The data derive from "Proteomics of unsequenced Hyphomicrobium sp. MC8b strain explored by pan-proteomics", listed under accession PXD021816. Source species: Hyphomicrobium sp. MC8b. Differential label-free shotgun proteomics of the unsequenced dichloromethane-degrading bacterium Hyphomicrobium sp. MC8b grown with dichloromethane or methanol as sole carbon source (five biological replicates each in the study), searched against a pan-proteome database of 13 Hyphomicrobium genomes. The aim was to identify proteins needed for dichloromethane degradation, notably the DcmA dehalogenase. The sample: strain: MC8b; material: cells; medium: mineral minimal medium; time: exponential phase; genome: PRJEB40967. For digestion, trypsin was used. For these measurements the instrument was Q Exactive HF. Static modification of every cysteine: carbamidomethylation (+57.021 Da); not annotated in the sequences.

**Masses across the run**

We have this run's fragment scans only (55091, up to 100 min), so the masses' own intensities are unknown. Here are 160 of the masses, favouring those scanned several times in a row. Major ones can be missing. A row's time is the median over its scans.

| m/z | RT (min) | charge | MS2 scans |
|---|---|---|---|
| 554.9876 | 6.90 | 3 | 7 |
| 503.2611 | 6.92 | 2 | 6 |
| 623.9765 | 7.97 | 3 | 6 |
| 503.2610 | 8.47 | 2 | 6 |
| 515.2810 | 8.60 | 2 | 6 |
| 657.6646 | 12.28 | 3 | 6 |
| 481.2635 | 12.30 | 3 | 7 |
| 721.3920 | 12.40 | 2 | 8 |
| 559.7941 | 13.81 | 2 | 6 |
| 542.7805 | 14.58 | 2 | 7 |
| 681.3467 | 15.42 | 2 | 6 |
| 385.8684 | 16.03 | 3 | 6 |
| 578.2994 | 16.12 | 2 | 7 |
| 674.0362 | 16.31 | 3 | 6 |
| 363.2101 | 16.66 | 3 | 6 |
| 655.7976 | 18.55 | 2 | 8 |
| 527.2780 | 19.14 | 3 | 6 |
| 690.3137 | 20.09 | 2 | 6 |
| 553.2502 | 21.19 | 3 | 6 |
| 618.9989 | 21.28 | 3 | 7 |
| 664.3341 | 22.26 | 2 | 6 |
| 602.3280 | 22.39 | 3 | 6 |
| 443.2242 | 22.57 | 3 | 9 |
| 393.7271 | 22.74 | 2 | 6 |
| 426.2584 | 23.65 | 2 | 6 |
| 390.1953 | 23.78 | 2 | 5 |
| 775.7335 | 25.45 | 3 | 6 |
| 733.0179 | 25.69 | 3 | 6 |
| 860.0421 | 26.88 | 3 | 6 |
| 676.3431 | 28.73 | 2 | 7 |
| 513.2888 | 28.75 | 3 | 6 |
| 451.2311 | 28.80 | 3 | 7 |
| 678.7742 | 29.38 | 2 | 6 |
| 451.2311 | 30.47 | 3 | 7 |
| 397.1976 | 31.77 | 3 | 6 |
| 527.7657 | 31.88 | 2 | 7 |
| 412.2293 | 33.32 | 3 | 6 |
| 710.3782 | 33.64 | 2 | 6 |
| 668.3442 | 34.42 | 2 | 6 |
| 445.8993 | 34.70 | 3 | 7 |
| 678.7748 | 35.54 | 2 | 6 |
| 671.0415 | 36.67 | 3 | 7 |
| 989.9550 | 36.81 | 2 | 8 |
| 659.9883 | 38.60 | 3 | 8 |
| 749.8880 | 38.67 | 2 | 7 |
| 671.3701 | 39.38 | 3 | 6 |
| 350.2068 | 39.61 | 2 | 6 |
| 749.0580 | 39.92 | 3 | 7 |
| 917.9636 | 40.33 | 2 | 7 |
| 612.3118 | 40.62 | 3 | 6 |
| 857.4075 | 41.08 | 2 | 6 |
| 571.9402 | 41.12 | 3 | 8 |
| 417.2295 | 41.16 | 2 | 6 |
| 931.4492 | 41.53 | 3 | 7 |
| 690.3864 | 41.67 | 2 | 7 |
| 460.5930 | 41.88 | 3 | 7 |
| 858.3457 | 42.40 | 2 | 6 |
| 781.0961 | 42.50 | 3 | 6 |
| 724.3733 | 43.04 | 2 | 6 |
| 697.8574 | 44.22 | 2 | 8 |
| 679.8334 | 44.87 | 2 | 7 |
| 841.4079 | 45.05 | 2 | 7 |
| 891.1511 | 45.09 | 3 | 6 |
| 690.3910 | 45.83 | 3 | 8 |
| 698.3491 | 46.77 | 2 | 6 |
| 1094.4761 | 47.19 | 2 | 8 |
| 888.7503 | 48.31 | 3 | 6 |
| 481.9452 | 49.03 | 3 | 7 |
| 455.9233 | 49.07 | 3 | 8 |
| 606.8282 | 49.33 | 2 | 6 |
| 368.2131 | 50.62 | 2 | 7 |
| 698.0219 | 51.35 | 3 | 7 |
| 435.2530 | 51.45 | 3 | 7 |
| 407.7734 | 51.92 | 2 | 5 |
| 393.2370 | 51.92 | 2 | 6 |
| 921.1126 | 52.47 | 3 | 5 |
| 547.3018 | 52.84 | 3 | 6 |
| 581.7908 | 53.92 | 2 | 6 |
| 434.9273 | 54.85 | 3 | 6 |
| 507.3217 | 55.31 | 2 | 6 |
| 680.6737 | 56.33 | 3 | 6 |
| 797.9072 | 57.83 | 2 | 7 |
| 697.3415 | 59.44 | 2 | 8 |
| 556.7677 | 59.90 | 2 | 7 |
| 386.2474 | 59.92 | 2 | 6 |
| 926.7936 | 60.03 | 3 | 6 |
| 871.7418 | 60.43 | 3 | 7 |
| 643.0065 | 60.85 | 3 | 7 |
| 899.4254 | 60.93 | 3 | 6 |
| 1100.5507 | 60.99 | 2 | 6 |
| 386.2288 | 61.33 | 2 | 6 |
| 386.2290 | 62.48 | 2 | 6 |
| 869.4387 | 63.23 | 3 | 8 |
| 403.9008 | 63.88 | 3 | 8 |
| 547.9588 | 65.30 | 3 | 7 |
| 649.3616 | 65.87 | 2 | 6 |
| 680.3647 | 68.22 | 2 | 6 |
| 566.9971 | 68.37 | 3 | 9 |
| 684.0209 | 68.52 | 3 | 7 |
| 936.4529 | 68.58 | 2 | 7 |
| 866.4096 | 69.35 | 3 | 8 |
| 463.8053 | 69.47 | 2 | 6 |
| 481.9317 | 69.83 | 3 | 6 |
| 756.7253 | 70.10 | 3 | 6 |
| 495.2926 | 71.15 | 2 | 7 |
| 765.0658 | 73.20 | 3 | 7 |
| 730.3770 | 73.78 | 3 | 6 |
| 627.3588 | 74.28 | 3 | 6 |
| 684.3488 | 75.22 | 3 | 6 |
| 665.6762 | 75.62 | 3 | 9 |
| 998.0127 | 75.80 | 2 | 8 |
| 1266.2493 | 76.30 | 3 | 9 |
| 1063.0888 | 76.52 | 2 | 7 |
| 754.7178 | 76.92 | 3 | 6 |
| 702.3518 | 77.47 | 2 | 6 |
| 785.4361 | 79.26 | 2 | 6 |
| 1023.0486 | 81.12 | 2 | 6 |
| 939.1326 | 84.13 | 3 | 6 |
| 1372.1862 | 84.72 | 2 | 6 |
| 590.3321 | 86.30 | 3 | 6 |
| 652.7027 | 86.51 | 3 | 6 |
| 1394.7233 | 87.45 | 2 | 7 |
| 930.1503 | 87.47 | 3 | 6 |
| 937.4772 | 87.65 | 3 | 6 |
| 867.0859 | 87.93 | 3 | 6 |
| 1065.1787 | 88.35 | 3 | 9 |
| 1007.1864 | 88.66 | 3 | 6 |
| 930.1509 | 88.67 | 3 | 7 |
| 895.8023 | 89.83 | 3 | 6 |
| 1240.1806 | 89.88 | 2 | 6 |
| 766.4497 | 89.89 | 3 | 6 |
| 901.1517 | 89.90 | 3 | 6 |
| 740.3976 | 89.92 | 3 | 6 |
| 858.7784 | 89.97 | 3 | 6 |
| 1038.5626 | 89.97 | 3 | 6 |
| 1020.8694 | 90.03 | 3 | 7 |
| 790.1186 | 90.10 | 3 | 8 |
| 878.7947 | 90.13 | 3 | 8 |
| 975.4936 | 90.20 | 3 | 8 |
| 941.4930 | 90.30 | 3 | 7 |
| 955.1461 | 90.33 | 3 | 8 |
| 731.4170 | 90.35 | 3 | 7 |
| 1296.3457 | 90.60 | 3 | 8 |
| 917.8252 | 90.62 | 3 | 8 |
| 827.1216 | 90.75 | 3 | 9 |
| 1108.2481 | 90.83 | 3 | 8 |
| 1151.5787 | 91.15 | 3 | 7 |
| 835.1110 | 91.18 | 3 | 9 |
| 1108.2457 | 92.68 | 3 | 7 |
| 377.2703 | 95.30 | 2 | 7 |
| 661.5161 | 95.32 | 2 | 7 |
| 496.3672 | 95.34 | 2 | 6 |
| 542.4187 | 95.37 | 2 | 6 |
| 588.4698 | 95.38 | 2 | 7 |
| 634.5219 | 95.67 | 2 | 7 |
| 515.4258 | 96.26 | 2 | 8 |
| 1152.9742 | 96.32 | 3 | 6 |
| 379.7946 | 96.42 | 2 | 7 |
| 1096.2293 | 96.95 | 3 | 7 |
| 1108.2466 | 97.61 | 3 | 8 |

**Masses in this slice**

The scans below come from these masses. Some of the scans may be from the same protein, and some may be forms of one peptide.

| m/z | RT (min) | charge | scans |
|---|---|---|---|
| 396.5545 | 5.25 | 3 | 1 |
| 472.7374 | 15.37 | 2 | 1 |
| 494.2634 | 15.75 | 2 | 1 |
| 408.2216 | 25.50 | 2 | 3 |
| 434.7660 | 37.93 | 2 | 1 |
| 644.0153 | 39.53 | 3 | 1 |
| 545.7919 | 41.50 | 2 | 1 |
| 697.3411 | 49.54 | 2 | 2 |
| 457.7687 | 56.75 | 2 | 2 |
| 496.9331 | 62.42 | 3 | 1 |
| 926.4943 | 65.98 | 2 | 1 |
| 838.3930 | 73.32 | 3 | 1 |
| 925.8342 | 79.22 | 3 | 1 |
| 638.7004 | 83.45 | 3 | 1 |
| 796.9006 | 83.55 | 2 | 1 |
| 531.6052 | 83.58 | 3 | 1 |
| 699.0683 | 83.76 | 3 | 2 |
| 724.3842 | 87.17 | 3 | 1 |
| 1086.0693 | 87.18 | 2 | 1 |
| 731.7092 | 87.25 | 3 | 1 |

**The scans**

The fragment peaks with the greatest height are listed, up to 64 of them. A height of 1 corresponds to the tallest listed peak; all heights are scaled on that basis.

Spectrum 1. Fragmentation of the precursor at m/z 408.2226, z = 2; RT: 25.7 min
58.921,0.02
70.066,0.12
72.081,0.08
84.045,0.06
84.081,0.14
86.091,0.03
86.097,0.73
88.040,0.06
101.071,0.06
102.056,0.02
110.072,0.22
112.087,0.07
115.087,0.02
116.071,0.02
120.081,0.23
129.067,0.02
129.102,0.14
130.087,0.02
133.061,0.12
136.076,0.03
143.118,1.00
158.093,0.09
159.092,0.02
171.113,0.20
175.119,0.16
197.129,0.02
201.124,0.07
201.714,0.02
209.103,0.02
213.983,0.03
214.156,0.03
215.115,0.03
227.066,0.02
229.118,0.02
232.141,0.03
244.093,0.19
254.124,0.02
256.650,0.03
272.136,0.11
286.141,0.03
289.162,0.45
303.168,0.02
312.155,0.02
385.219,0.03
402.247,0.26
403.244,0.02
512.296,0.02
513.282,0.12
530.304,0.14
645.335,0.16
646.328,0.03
Putative IDs:
1) GLDQIGGR [almost certain]
Protein: Glucose/arabinose dehydrogenase, beta-propeller fold (SAMN04488557_1902, A0A1I7NF31, Hyphomicrobium facile)
Fragment matches:
y1 175.119
y2 232.141
y3 289.162
y4 402.247
y5 530.304
y6 645.335
b2 171.113
b3 286.141
y1-NH3 158.093
y2-NH3 215.115
y3-NH3 272.136
y4-NH3 385.219
y5-NH3 513.282
a2 143.118
LD-CO internal 201.124
LD internal 229.118
DQ internal 244.093
imm(Q-NH3) 84.045
imm(L/I) 86.097
imm(D) 88.040
imm(Q) 101.071
imm(R-NH3) 112.087

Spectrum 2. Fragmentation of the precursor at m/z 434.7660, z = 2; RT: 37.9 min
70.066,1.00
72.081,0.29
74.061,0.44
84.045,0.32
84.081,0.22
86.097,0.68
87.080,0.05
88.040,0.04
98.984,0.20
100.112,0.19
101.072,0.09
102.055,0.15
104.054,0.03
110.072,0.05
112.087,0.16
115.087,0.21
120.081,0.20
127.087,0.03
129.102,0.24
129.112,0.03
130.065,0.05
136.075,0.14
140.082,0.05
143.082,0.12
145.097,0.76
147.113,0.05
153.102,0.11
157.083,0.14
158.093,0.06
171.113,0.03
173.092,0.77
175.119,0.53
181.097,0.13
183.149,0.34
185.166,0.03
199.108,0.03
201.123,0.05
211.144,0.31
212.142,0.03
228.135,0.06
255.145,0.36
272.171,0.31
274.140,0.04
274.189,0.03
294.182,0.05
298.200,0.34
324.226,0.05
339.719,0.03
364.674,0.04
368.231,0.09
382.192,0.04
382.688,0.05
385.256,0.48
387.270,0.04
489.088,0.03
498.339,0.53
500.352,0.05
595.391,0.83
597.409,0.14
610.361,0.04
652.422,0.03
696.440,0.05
Putative IDs:
1) TATPLLPR [almost certain]
Protein: Sulfite reductase [NADPH] flavoprotein alpha-component (SAMN04488557_3865, A0A1I7NW55, Hyphomicrobium facile)
Fragment matches:
y1 175.119
y2 272.171
y3 385.256
y4 498.339
y5 595.391
y5++ 298.200
y6 696.440
b2 173.092
b3 274.140
y1-NH3 158.093
y2-NH3 255.145
y3-NH3 368.231
y6-H2O++ 339.719
a1 74.061
a2 145.097
TP-CO internal 171.113
TP-H2O internal 181.097
PL-CO internal 183.149
TP internal 199.108
PL internal 211.144
PLL internal 324.226
imm(P) 70.066
imm(L/I) 86.097
imm(R-NH3) 112.087

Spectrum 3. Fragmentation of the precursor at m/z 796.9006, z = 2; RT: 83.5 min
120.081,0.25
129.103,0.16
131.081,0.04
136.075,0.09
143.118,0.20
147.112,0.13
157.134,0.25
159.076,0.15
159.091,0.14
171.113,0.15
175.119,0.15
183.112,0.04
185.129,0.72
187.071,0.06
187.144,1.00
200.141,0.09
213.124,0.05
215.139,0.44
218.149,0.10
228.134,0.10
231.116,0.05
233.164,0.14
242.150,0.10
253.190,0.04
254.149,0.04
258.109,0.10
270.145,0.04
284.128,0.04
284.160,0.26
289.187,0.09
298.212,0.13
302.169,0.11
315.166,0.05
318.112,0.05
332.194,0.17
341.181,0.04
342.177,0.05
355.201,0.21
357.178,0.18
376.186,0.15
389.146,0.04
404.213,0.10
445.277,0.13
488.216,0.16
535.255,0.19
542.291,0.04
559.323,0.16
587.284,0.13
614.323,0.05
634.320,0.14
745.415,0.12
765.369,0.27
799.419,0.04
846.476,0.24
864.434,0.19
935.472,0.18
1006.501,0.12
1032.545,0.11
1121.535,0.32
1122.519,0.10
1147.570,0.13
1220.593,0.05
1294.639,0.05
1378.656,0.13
Putative IDs:
1) TLSAVDAAVMVMDAAK [highly likely]
Protein: Peptide chain release factor 3 (prfC, A0A1I7NT30, Hyphomicrobium facile)
Fragment matches:
y1 147.112
y2 218.149
y3 289.187
y4 404.213
y5 535.255
y6 634.320
y7 765.369
y8 864.434
y9 935.472
y10 1006.501
y11 1121.535
y12 1220.593
y14 1378.656
b2 215.139
b3 302.169
y1-H2O 129.103
y2-H2O 200.141
b3-H2O 284.160
b4-H2O 355.201
a2 187.144
SA-CO internal 131.081
AV-CO internal 143.118
SA internal 159.076
AV internal 171.113
DA internal 187.071
VM internal 231.116
AAV internal 242.150
DAA internal 258.109
MDA internal 318.112
AVDA internal 357.178
MDAA internal 389.146

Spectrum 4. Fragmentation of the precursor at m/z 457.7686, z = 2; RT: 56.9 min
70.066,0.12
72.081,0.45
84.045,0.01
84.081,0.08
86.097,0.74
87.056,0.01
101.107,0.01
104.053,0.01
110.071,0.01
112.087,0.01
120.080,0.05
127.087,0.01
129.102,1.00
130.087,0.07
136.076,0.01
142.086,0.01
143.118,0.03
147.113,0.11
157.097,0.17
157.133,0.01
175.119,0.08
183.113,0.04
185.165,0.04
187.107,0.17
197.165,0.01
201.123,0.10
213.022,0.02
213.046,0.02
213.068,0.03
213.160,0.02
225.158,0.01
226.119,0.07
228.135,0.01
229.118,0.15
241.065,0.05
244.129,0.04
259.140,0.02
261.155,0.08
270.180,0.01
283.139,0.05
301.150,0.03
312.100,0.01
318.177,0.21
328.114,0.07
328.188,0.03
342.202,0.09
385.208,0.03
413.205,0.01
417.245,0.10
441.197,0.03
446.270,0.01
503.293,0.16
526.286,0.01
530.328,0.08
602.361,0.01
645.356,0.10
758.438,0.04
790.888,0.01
Putative IDs:
1) GVLDLVGNK [almost certain]
Protein: Peptide chain release factor 3 (prfC, A0A1I7NT30, Hyphomicrobium facile)
Fragment matches:
y1 147.113
y2 261.155
y3 318.177
y4 417.245
y5 530.328
y6 645.356
y7 758.438
b2 157.097
b3 270.180
b4 385.208
y1-NH3 130.087
y2-NH3 244.129
y3-NH3 301.150
a2 129.102
VL-CO internal 185.165
LD-CO internal 201.123
VL internal 213.160
LD internal 229.118
VLD internal 328.188
LDL internal 342.202
imm(V) 72.081
imm(K-NH3) 84.081
imm(L/I) 86.097
imm(N) 87.056
imm(K) 101.107

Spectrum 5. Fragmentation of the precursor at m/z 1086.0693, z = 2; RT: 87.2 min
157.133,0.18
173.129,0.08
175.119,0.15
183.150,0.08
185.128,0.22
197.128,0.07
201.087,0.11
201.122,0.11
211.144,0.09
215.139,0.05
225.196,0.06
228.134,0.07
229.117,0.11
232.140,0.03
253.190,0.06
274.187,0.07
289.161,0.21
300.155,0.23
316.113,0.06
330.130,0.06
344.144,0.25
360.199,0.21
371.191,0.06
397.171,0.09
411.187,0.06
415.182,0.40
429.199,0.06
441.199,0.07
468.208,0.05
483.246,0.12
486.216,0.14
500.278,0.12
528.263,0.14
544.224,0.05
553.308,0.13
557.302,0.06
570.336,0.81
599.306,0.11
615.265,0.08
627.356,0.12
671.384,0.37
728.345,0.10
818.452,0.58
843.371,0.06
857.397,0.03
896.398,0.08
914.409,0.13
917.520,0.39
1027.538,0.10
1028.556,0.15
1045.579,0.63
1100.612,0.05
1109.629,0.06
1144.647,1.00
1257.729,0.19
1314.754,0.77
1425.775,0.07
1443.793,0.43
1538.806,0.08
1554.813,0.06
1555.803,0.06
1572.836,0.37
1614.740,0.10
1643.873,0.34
Putative IDs:
1) ALDDLAEEGIVQVFTPIAGGR [almost certain]
Protein: Peptide chain release factor 3 (prfC, A0A1I7NT30, Hyphomicrobium facile)
Fragment matches:
y1 175.119
y2 232.140
y3 289.161
y4 360.199
y6 570.336
y7 671.384
y8 818.452
y9 917.520
y10 1045.579
y11 1144.647
y12 1257.729
y13 1314.754
y14 1443.793
y15 1572.836
y16 1643.873
b2 185.128
b3 300.155
b4 415.182
b5 528.263
b6 599.306
b7 728.345
b9 914.409
y6-NH3 553.308
y10-NH3 1028.556
y14-H2O 1425.775
y15-NH3 1555.803
b4-H2O 397.171
b9-H2O 896.398
a2 157.133
PI-CO internal 183.150
AE internal 201.087
LD-CO internal 201.122
PI internal 211.144
VQ internal 228.134
LD internal 229.117
EEG internal 316.113
AEE internal 330.130
LDD internal 344.144
DLAE internal 429.199

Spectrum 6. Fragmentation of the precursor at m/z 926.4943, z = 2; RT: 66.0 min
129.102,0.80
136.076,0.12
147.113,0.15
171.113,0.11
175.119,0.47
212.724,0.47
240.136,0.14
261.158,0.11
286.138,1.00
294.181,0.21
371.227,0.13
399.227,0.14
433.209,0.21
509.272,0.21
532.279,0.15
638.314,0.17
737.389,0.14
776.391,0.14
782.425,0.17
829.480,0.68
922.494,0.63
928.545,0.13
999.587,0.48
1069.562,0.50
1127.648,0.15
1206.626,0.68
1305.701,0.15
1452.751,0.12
Putative IDs: none found

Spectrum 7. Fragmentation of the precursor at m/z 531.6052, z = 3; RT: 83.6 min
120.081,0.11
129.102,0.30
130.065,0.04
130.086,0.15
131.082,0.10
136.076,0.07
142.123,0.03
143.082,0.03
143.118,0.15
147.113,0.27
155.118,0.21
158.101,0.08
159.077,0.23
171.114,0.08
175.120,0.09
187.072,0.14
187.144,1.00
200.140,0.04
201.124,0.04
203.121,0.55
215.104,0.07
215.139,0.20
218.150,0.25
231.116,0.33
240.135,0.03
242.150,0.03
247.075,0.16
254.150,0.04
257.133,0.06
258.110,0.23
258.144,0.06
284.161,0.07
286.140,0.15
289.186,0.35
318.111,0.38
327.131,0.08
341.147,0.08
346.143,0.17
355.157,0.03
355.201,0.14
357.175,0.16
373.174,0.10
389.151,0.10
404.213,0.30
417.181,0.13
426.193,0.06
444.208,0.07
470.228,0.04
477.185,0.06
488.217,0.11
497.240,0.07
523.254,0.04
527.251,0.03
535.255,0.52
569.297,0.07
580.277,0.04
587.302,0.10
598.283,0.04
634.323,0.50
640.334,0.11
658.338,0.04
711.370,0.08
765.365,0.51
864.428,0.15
Same neutral mass as scan 3, at another charge and at about the same time. The peaks in common include that scan's y1, y2, y3, y4, y5, y6, y7 and y8.
Putative IDs:
1) TLSAVDAAVMVMDAAK [almost certain]
Protein: Peptide chain release factor 3 (prfC, A0A1I7NT30, Hyphomicrobium facile)
Fragment matches:
y1 147.113
y2 218.150
y3 289.186
y4 404.213
y5 535.255
y6 634.323
y7 765.365
y8 864.428
b2 215.139
b6 587.302
b7 658.338
y1-H2O 129.102
y1-NH3 130.086
y2-H2O 200.140
y2-NH3 201.124
b3-H2O 284.161
b4-H2O 355.201
b6-H2O 569.297
b7-H2O 640.334
b8-H2O 711.370
a2 187.144
SA-CO internal 131.082
AA internal 143.082
AV-CO internal 143.118
SA internal 159.077
AV internal 171.114
DA internal 187.072
VM-CO internal 203.121
VD internal 215.104
VM internal 231.116
SAV-H2O internal 240.135
AAV internal 242.150
MD internal 247.075
DAA internal 258.110
SAV internal 258.144
AVD internal 286.140
MDA internal 318.111
VMD internal 346.143
AVDA internal 357.175
SAVD internal 373.174
MDAA internal 389.151
VMDA internal 417.181
MVMD internal 477.185

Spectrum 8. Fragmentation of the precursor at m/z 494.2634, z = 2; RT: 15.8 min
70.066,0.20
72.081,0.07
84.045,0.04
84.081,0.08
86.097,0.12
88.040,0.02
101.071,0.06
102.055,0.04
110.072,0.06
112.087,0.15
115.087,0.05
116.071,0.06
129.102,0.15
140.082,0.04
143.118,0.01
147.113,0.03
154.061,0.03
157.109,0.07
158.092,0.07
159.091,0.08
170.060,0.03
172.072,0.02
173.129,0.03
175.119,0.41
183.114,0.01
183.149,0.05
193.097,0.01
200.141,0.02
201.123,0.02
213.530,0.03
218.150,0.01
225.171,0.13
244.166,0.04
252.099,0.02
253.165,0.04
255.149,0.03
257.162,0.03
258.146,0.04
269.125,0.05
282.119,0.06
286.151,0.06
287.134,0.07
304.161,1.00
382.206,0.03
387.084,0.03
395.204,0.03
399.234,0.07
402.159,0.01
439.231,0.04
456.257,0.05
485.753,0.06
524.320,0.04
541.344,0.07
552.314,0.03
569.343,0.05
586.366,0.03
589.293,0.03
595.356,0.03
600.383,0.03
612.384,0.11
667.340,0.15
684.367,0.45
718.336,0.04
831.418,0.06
Putative IDs:
1) RIEGIDER [almost certain]
Protein: Peptide chain release factor 3 (prfC, A0A1I7NT30, Hyphomicrobium facile)
Fragment matches:
y1 175.119
y2 304.161
y5 589.293
y6 718.336
y7 831.418
b3 399.234
b4 456.257
b5 569.343
b6 684.367
y1-H2O 157.109
y1-NH3 158.092
y2-H2O 286.151
y2-NH3 287.134
y3-NH3 402.159
b2-NH3 253.165
b3-NH3 382.206
b4-NH3 439.231
b5-NH3 552.314
b6-NH3 667.340
a5 541.344
p-NH3++ 485.753
imm(E-H2O) 84.045
imm(L/I) 86.097
imm(D) 88.040
imm(E) 102.055
imm(R-NH3) 112.087

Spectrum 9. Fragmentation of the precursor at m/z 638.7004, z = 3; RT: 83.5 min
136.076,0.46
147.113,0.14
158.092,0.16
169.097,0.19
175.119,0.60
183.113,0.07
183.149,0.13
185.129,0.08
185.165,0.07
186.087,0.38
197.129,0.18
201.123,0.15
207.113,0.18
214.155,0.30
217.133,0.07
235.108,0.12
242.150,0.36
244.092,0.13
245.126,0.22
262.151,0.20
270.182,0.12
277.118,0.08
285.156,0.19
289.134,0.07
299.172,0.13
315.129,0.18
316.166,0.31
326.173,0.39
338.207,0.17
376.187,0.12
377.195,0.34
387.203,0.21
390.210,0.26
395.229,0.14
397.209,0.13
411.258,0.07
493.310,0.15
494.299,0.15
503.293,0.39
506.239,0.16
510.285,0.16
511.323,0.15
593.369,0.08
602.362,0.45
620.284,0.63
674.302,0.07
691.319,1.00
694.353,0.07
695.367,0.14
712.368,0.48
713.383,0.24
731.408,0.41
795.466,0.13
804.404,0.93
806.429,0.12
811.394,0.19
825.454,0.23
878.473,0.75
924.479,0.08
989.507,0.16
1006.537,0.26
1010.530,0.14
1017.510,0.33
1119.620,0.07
Putative IDs:
1) QILGVVGQLQFEVLQSR [almost certain]
Protein: Peptide chain release factor 3 (prfC, A0A1I7NT30, Hyphomicrobium facile)
Fragment matches:
y1 175.119
y2 262.151
y3 390.210
y4 503.293
y5 602.362
y6 731.408
y7 878.473
y8 1006.537
y9 1119.620
b2 242.150
b5 511.323
b8 795.466
y1-NH3 158.092
y2-NH3 245.126
y8-NH3 989.507
b3-NH3 338.207
b4-NH3 395.229
b5-H2O 493.310
b5-NH3 494.299
b6-NH3 593.369
a2 214.155
LGV internal 270.182
VGQ internal 285.156
GQL internal 299.172
FEV internal 376.187

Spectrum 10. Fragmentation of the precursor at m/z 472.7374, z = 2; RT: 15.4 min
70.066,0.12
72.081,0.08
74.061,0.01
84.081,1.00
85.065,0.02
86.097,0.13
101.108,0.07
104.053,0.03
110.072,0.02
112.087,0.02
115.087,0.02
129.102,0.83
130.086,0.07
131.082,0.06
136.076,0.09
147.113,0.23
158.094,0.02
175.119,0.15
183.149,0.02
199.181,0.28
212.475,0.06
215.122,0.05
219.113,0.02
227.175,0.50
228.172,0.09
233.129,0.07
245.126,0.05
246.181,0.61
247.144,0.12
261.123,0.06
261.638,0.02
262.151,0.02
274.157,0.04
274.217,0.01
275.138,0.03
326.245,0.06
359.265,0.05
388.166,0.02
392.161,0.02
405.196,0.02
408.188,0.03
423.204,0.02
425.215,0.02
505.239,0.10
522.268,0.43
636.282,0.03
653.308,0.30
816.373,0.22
Putative IDs:
1) KYMPYSR [almost certain]
Fragment matches:
y1 175.119
y2 262.151
y3 425.215
y4 522.268
y4++ 261.638
y5 653.308
y6 816.373
b3 423.204
y1-NH3 158.094
y2-NH3 245.126
y3-NH3 408.188
y4-NH3 505.239
y5-NH3 636.282
b2-H2O 274.157
b2-NH3 275.138
b3-H2O 405.196
a1 101.108
imm(P) 70.066
imm(K-NH3) 84.081
imm(M) 104.053
imm(R-NH3) 112.087
imm(Y) 136.076

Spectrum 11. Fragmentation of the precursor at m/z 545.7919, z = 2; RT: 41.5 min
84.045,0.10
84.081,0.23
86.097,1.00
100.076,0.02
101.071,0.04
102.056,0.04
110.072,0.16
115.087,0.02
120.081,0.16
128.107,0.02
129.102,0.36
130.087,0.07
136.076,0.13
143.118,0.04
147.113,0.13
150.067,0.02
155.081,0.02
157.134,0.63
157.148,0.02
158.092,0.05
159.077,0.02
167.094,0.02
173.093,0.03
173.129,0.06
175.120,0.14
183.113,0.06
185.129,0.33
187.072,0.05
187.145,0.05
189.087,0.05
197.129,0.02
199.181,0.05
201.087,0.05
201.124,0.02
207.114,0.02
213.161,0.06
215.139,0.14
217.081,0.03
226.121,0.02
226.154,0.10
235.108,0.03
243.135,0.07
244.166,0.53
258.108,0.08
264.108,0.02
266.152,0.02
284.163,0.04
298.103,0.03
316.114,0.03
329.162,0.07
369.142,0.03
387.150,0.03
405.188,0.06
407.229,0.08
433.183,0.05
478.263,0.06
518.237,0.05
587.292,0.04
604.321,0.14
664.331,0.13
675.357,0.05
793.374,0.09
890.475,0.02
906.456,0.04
Putative IDs:
1) ALLEGEAYPK [almost certain]
Protein: Sulfite reductase [NADPH] flavoprotein alpha-component (SAMN04488557_3865, A0A1I7NW55, Hyphomicrobium facile)
Fragment matches:
y1 147.113
y2 244.166
y3 407.229
y4 478.263
y6 664.331
y7 793.374
y8 906.456
b2 185.129
y1-H2O 129.102
y1-NH3 130.087
y2-H2O 226.154
a2 157.134
EG-CO internal 159.077
EA-CO internal 173.093
EG internal 187.072
EA internal 201.087
AY-CO internal 207.114
LE-CO internal 215.139
AY internal 235.108
LE internal 243.135
GEA internal 258.108
EGE-H2O internal 298.103
EGE internal 316.114
EGEA internal 387.150
imm(E-H2O) 84.045
imm(K-NH3) 84.081
imm(L/I) 86.097
imm(E) 102.056
imm(Y) 136.076

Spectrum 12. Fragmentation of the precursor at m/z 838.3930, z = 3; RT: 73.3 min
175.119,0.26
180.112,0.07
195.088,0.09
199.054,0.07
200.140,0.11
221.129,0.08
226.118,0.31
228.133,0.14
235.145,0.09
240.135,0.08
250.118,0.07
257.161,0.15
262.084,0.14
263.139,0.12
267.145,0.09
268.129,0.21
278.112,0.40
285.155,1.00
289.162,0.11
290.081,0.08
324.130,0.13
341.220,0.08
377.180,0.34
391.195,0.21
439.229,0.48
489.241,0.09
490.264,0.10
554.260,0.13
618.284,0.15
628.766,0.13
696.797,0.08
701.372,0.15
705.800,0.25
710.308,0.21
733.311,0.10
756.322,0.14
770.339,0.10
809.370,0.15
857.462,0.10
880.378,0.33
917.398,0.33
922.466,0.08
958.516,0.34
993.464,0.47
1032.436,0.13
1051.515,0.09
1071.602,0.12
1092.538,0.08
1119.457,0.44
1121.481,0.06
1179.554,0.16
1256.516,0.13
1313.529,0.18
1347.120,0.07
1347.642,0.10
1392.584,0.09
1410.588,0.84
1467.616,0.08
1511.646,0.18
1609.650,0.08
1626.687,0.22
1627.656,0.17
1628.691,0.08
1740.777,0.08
Putative IDs:
1) NGIVYNLLDTPGHSDFSEDTYR [almost certain]
Protein: a variant or close relative of Peptide chain release factor 3 (prfC, A0A1I7NT30, Hyphomicrobium facile)
Fragment matches:
y1 175.119
y3 439.229
y4 554.260
y7 917.398
y8 1032.436
y9 1119.457
y10 1256.516
y10++ 628.766
y11 1313.529
y12 1410.588
y12++ 705.800
y13 1511.646
y13++ 756.322
b3 285.155
y12-H2O 1392.584
y12-H2O++ 696.797
y14-NH3 1609.650
b3-H2O 267.145
b3-NH3 268.129
a3 257.161
GH internal 195.088
NL-CO internal 200.140
NL internal 228.133
VY-CO internal 235.145
YN-CO internal 250.118
VY internal 263.139
YN internal 278.112
NLL internal 341.220
VYN internal 377.180
YNL internal 391.195
IVYN internal 490.264

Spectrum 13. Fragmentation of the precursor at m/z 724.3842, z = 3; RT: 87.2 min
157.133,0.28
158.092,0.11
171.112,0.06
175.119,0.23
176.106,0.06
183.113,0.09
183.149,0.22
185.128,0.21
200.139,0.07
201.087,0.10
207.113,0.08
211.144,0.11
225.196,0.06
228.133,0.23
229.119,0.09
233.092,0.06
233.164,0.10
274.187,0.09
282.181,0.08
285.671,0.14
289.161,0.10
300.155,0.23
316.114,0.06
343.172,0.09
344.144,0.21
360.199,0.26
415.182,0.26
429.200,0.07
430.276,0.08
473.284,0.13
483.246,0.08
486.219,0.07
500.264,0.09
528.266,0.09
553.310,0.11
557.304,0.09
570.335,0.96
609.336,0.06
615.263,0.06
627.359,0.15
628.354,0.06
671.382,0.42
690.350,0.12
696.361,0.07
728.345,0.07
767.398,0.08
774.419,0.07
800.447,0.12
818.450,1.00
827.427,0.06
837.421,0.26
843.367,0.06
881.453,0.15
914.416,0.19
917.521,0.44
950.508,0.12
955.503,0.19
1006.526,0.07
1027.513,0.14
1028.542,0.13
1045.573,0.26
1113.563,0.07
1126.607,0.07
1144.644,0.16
Same neutral mass as scan 5, at another charge and at about the same time. Shared peaks include scan 5's y3, y4, y6, y7, y8, y9, y10 and y11.
Putative IDs:
1) ALDDLAEEGIVQVFTPIAGGR [almost certain]
Protein: Peptide chain release factor 3 (prfC, A0A1I7NT30, Hyphomicrobium facile)
Fragment matches:
y1 175.119
y3 289.161
y4 360.199
y5 473.284
y6 570.335
y6++ 285.671
y7 671.382
y8 818.450
y9 917.521
y10 1045.573
y11 1144.644
b2 185.128
b3 300.155
b4 415.182
b5 528.266
b7 728.345
b9 914.416
y1-NH3 158.092
y4-NH3 343.172
y6-NH3 553.310
y8-H2O 800.447
y10-NH3 1028.542
a2 157.133
GI internal 171.112
PI-CO internal 183.149
VQ-CO internal 200.139
AE internal 201.087
PI internal 211.144
VQ internal 228.133
LD internal 229.119
PIA internal 282.181
EEG internal 316.114
LDD internal 344.144
DLAE internal 429.200

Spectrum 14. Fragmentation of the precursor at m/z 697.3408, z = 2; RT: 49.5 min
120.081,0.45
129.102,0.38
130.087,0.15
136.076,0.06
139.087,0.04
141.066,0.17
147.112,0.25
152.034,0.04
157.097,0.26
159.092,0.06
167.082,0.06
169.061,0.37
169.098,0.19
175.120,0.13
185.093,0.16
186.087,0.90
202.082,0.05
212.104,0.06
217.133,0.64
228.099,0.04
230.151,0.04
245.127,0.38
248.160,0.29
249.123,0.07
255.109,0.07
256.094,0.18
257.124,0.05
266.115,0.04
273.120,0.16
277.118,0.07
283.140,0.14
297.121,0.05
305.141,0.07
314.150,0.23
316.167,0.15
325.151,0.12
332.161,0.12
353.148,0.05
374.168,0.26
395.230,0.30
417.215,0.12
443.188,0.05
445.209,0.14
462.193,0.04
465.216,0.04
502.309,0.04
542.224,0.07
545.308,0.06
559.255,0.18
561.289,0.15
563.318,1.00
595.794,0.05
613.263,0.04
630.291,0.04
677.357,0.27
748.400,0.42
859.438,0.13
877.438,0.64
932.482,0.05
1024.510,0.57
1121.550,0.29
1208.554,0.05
Putative IDs: unidentified

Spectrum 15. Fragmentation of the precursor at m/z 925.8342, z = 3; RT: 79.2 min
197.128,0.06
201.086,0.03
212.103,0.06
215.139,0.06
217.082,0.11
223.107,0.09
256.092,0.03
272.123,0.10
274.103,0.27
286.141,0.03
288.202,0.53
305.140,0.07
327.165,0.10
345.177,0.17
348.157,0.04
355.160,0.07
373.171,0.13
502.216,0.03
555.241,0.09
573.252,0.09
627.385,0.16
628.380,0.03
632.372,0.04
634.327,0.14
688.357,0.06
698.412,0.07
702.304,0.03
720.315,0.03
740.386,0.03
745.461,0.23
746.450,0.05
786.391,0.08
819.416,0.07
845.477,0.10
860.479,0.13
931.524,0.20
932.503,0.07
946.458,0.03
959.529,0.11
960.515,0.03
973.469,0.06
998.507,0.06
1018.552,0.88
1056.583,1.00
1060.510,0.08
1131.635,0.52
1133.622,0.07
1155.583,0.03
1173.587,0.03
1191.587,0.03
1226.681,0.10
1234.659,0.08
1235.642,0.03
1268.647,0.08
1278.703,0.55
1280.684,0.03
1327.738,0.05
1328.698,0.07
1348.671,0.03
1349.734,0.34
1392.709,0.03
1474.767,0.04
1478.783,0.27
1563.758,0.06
Putative IDs:
1) VGDTLTEKESLKFTGIPNFAPELLR [almost certain]
Protein: Peptide chain release factor 3 (prfC, A0A1I7NT30, Hyphomicrobium facile)
Fragment matches:
y2 288.202
y5 627.385
y6 698.412
y7 845.477
y8 959.529
y9 1056.583
y11 1226.681
y12 1327.738
b3 272.123
b4 373.171
b9 973.469
b10 1060.510
b11 1173.587
b4-H2O 355.160
b11-H2O 1155.583
b23-H2O++ 1235.642
a4 345.177
GDT-H2O internal 256.092
GDT internal 274.103

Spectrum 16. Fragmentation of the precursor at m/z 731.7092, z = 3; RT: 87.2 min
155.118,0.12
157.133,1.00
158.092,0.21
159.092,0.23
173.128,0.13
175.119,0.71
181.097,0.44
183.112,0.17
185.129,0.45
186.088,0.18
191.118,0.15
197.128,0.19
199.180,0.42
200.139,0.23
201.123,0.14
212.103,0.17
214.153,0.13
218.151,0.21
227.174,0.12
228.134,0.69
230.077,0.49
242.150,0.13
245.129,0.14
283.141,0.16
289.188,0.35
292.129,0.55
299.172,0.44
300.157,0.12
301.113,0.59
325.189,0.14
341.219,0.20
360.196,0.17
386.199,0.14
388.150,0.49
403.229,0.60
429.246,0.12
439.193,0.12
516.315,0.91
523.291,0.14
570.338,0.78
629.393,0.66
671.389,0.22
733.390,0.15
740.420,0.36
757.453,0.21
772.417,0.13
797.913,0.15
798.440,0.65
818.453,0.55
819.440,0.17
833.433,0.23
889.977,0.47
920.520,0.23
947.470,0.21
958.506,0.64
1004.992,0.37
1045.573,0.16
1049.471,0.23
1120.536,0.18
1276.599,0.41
Compared with scan 13, the neutral mass is about 21.98 Da heavier. Recurring here: scan 13's b2, b3, y1, y4, y6, y7, y8 and y10.
Putative IDs:
1) ALDDLAEEGIVQVFTPIAGGR with a sodium ion in place of a proton (+21.982 Da) (unlocalised) [highly likely]
Protein: Peptide chain release factor 3 (prfC, A0A1I7NT30, Hyphomicrobium facile)
Fragment matches:
y1 175.119
y4 360.196
y6 570.338
y7 671.389
y8 818.453
y10 1045.573
y10++ 523.291
y14++ 733.390
y15++ 797.913
y16++ 833.433
y17++ 889.977
y18++ 947.470
y19++ 1004.992
b2 185.129
b3 300.157
b10 1049.471
b12 1276.599
y1-NH3 158.092
a2 157.133
AGG internal 186.088
IAG internal 242.150
IAGG internal 299.172
IVQ internal 341.219

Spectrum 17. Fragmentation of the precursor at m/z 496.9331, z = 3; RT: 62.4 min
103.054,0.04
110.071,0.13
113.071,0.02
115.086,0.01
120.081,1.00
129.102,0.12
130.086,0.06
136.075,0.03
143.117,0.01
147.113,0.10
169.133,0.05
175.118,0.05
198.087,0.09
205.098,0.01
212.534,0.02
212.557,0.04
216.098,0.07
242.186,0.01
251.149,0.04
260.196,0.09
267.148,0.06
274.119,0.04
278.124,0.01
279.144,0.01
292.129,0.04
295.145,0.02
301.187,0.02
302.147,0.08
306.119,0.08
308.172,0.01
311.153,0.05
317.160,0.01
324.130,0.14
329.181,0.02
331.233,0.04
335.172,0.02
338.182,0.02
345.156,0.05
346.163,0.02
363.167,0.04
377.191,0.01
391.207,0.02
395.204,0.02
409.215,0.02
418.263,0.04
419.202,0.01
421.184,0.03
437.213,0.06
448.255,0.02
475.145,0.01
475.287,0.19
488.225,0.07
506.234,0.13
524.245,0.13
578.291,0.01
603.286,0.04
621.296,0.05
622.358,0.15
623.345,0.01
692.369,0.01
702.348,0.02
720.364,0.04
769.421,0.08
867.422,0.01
Putative IDs:
1) EGHLSPVFFGSALK [almost certain]
Protein: Peptide chain release factor 3 (prfC, A0A1I7NT30, Hyphomicrobium facile)
Fragment matches:
y1 147.113
y2 260.196
y3 331.233
y4 418.263
y5 475.287
y6 622.358
y7 769.421
b3 324.130
b4 437.213
b5 524.245
b6 621.296
b6++ 311.153
b7 720.364
y1-H2O 129.102
y1-NH3 130.086
y2-H2O 242.186
b3-H2O 306.119
b4-H2O 419.202
b5-H2O 506.234
b6-H2O 603.286
b6-H2O++ 302.147
b7-H2O 702.348
a7 692.369
GSA-H2O internal 198.087
FG internal 205.098
GSA internal 216.098
HL internal 251.149
FF-CO internal 267.148
FGS-H2O internal 274.119
FGS internal 292.129
FF internal 295.145
GHL internal 308.172
GSAL internal 329.181
HLS internal 338.182
FGSA internal 363.167
GHLS internal 395.204
imm(H) 110.071
imm(F) 120.081

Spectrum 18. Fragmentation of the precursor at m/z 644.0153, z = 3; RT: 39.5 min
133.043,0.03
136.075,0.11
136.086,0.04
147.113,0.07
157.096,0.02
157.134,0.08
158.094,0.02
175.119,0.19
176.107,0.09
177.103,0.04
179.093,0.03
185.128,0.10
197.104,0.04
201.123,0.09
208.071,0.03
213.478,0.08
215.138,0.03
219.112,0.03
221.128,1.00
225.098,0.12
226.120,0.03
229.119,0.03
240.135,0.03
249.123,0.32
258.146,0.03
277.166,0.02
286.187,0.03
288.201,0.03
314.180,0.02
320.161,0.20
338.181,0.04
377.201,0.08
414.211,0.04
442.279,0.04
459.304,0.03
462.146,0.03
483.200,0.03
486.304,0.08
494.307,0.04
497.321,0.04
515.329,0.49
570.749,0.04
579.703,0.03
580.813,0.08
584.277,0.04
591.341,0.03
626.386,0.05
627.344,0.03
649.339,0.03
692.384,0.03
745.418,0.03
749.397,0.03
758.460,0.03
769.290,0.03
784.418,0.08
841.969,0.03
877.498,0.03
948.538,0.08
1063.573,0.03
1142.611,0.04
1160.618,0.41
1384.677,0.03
Putative IDs:
1) TFAIISHPDAGKTTLTEK [almost certain]
Protein: Peptide chain release factor 3 (prfC, A0A1I7NT30, Hyphomicrobium facile)
Fragment matches:
y1 147.113
y3 377.201
y5 591.341
y6 692.384
y8 877.498
y9 948.538
y10 1063.573
y11 1160.618
y11++ 580.813
y12++ 649.339
y14++ 749.397
b2 249.123
b3 320.161
y2-H2O 258.146
y6-NH3++ 338.181
y11-H2O 1142.611
a2 221.128
AI-CO internal 157.134
AI internal 185.128
SH-CO internal 197.104
IS internal 201.123
TL internal 215.138
FA internal 219.112
SH internal 225.098

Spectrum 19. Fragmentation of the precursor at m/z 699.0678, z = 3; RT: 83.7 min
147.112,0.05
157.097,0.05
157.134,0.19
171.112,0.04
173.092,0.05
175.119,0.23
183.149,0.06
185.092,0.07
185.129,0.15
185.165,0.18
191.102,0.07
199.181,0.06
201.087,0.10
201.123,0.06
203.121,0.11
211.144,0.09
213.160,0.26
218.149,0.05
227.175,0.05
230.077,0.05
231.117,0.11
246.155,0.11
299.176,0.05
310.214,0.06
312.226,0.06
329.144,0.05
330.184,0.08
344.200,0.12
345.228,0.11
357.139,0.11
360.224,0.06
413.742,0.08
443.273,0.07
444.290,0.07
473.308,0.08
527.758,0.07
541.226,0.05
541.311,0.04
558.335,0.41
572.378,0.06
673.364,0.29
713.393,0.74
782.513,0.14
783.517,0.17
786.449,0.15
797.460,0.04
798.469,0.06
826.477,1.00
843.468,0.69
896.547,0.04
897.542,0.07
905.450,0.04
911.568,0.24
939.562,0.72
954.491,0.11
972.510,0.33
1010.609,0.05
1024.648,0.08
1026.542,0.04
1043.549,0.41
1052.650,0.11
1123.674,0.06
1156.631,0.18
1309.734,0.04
Putative IDs:
1) GLRASIDLLLAEGIDNVVAR [almost certain]
Fragment matches:
y1 175.119
y2 246.155
y3 345.228
y4 444.290
y5 558.335
y6 673.364
y7 786.449
y8 843.468
y9 972.510
y10 1043.549
y11 1156.631
b2 171.112
b7 713.393
b8 826.477
b8++ 413.742
b9 939.562
b10 1052.650
b11 1123.674
y5-NH3 541.311
y9-H2O 954.491
a9 911.568
a10 1024.648
LA-CO internal 157.134
AE-CO internal 173.092
LA internal 185.129
LL-CO internal 199.181
AE internal 201.087
SI internal 201.123
LL internal 227.175
DN internal 230.077
DNV internal 329.144

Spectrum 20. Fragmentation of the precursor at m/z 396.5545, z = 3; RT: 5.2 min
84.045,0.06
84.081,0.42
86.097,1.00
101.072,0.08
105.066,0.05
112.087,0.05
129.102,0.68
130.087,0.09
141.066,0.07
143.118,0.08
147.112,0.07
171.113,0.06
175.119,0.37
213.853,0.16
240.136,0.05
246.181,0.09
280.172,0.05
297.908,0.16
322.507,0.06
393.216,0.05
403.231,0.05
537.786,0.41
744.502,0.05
Putative IDs:
1) LGSQKDRVER [almost certain]
Fragment matches:
y1 175.119
y3 403.231
y4++ 280.172
y9++ 537.786
b2 171.113
b7++ 393.216
b3-H2O 240.136
a2 143.118
imm(E-H2O) 84.045
imm(K-NH3) 84.081
imm(L/I) 86.097
imm(Q) 101.072
imm(R-NH3) 112.087

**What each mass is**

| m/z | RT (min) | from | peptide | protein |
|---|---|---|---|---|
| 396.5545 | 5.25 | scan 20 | LGSQKDRVER | - |
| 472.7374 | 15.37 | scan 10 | KYMPYSR | - |
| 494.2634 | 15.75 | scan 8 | RIEGIDER | prfC |
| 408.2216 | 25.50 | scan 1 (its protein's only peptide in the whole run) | GLDQIGGR | Glucose/arabinose dehydrogenase, beta-propeller fold (A0A1I7NF31) (rests on one peptide) |
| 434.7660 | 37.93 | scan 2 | TATPLLPR | Sulfite reductase [NADPH] flavoprotein alpha-component (A0A1I7NW55) |
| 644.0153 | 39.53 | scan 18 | TFAIISHPDAGKTTLTEK | prfC |
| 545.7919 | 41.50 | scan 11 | ALLEGEAYPK | Sulfite reductase [NADPH] flavoprotein alpha-component (A0A1I7NW55) |
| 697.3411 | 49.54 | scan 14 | unknown | - |
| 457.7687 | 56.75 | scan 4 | GVLDLVGNK | prfC |
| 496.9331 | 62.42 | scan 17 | EGHLSPVFFGSALK | prfC |
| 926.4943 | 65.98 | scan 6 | unknown | - |
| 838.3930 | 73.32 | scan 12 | NGIVYNLLDTPGHSDFSEDTYR | a variant or close relative of prfC |
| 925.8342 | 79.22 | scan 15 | VGDTLTEKESLKFTGIPNFAPELLR | prfC |
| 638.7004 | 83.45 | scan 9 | QILGVVGQLQFEVLQSR | prfC |
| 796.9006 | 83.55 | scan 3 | TLSAVDAAVMVMDAAK | prfC |
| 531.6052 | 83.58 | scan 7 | TLSAVDAAVMVMDAAK | prfC |
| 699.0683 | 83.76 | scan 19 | GLRASIDLLLAEGIDNVVAR | - |
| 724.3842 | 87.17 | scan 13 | ALDDLAEEGIVQVFTPIAGGR | prfC |
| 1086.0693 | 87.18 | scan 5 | ALDDLAEEGIVQVFTPIAGGR | prfC |
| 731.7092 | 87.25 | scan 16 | ALDDLAEEGIVQVFTPIAGGR with a sodium ion in place of a proton (+21.982 Da); the site is not settled | prfC |

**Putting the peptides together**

- Scans 2 and 11: 2 peptides of Sulfite reductase [NADPH] flavoprotein alpha-component (SAMN04488557_3865, A0A1I7NW55, Hyphomicrobium facile). These scans cover residues 2-9 and 339-348 of its 594 residues.
- Scans 3, 4, 5, 7, 8, 9, 12, 13, 15, 16, 17 and 18: 9 peptides of Peptide chain release factor 3 (prfC, A0A1I7NT30, Hyphomicrobium facile) or of its close relatives.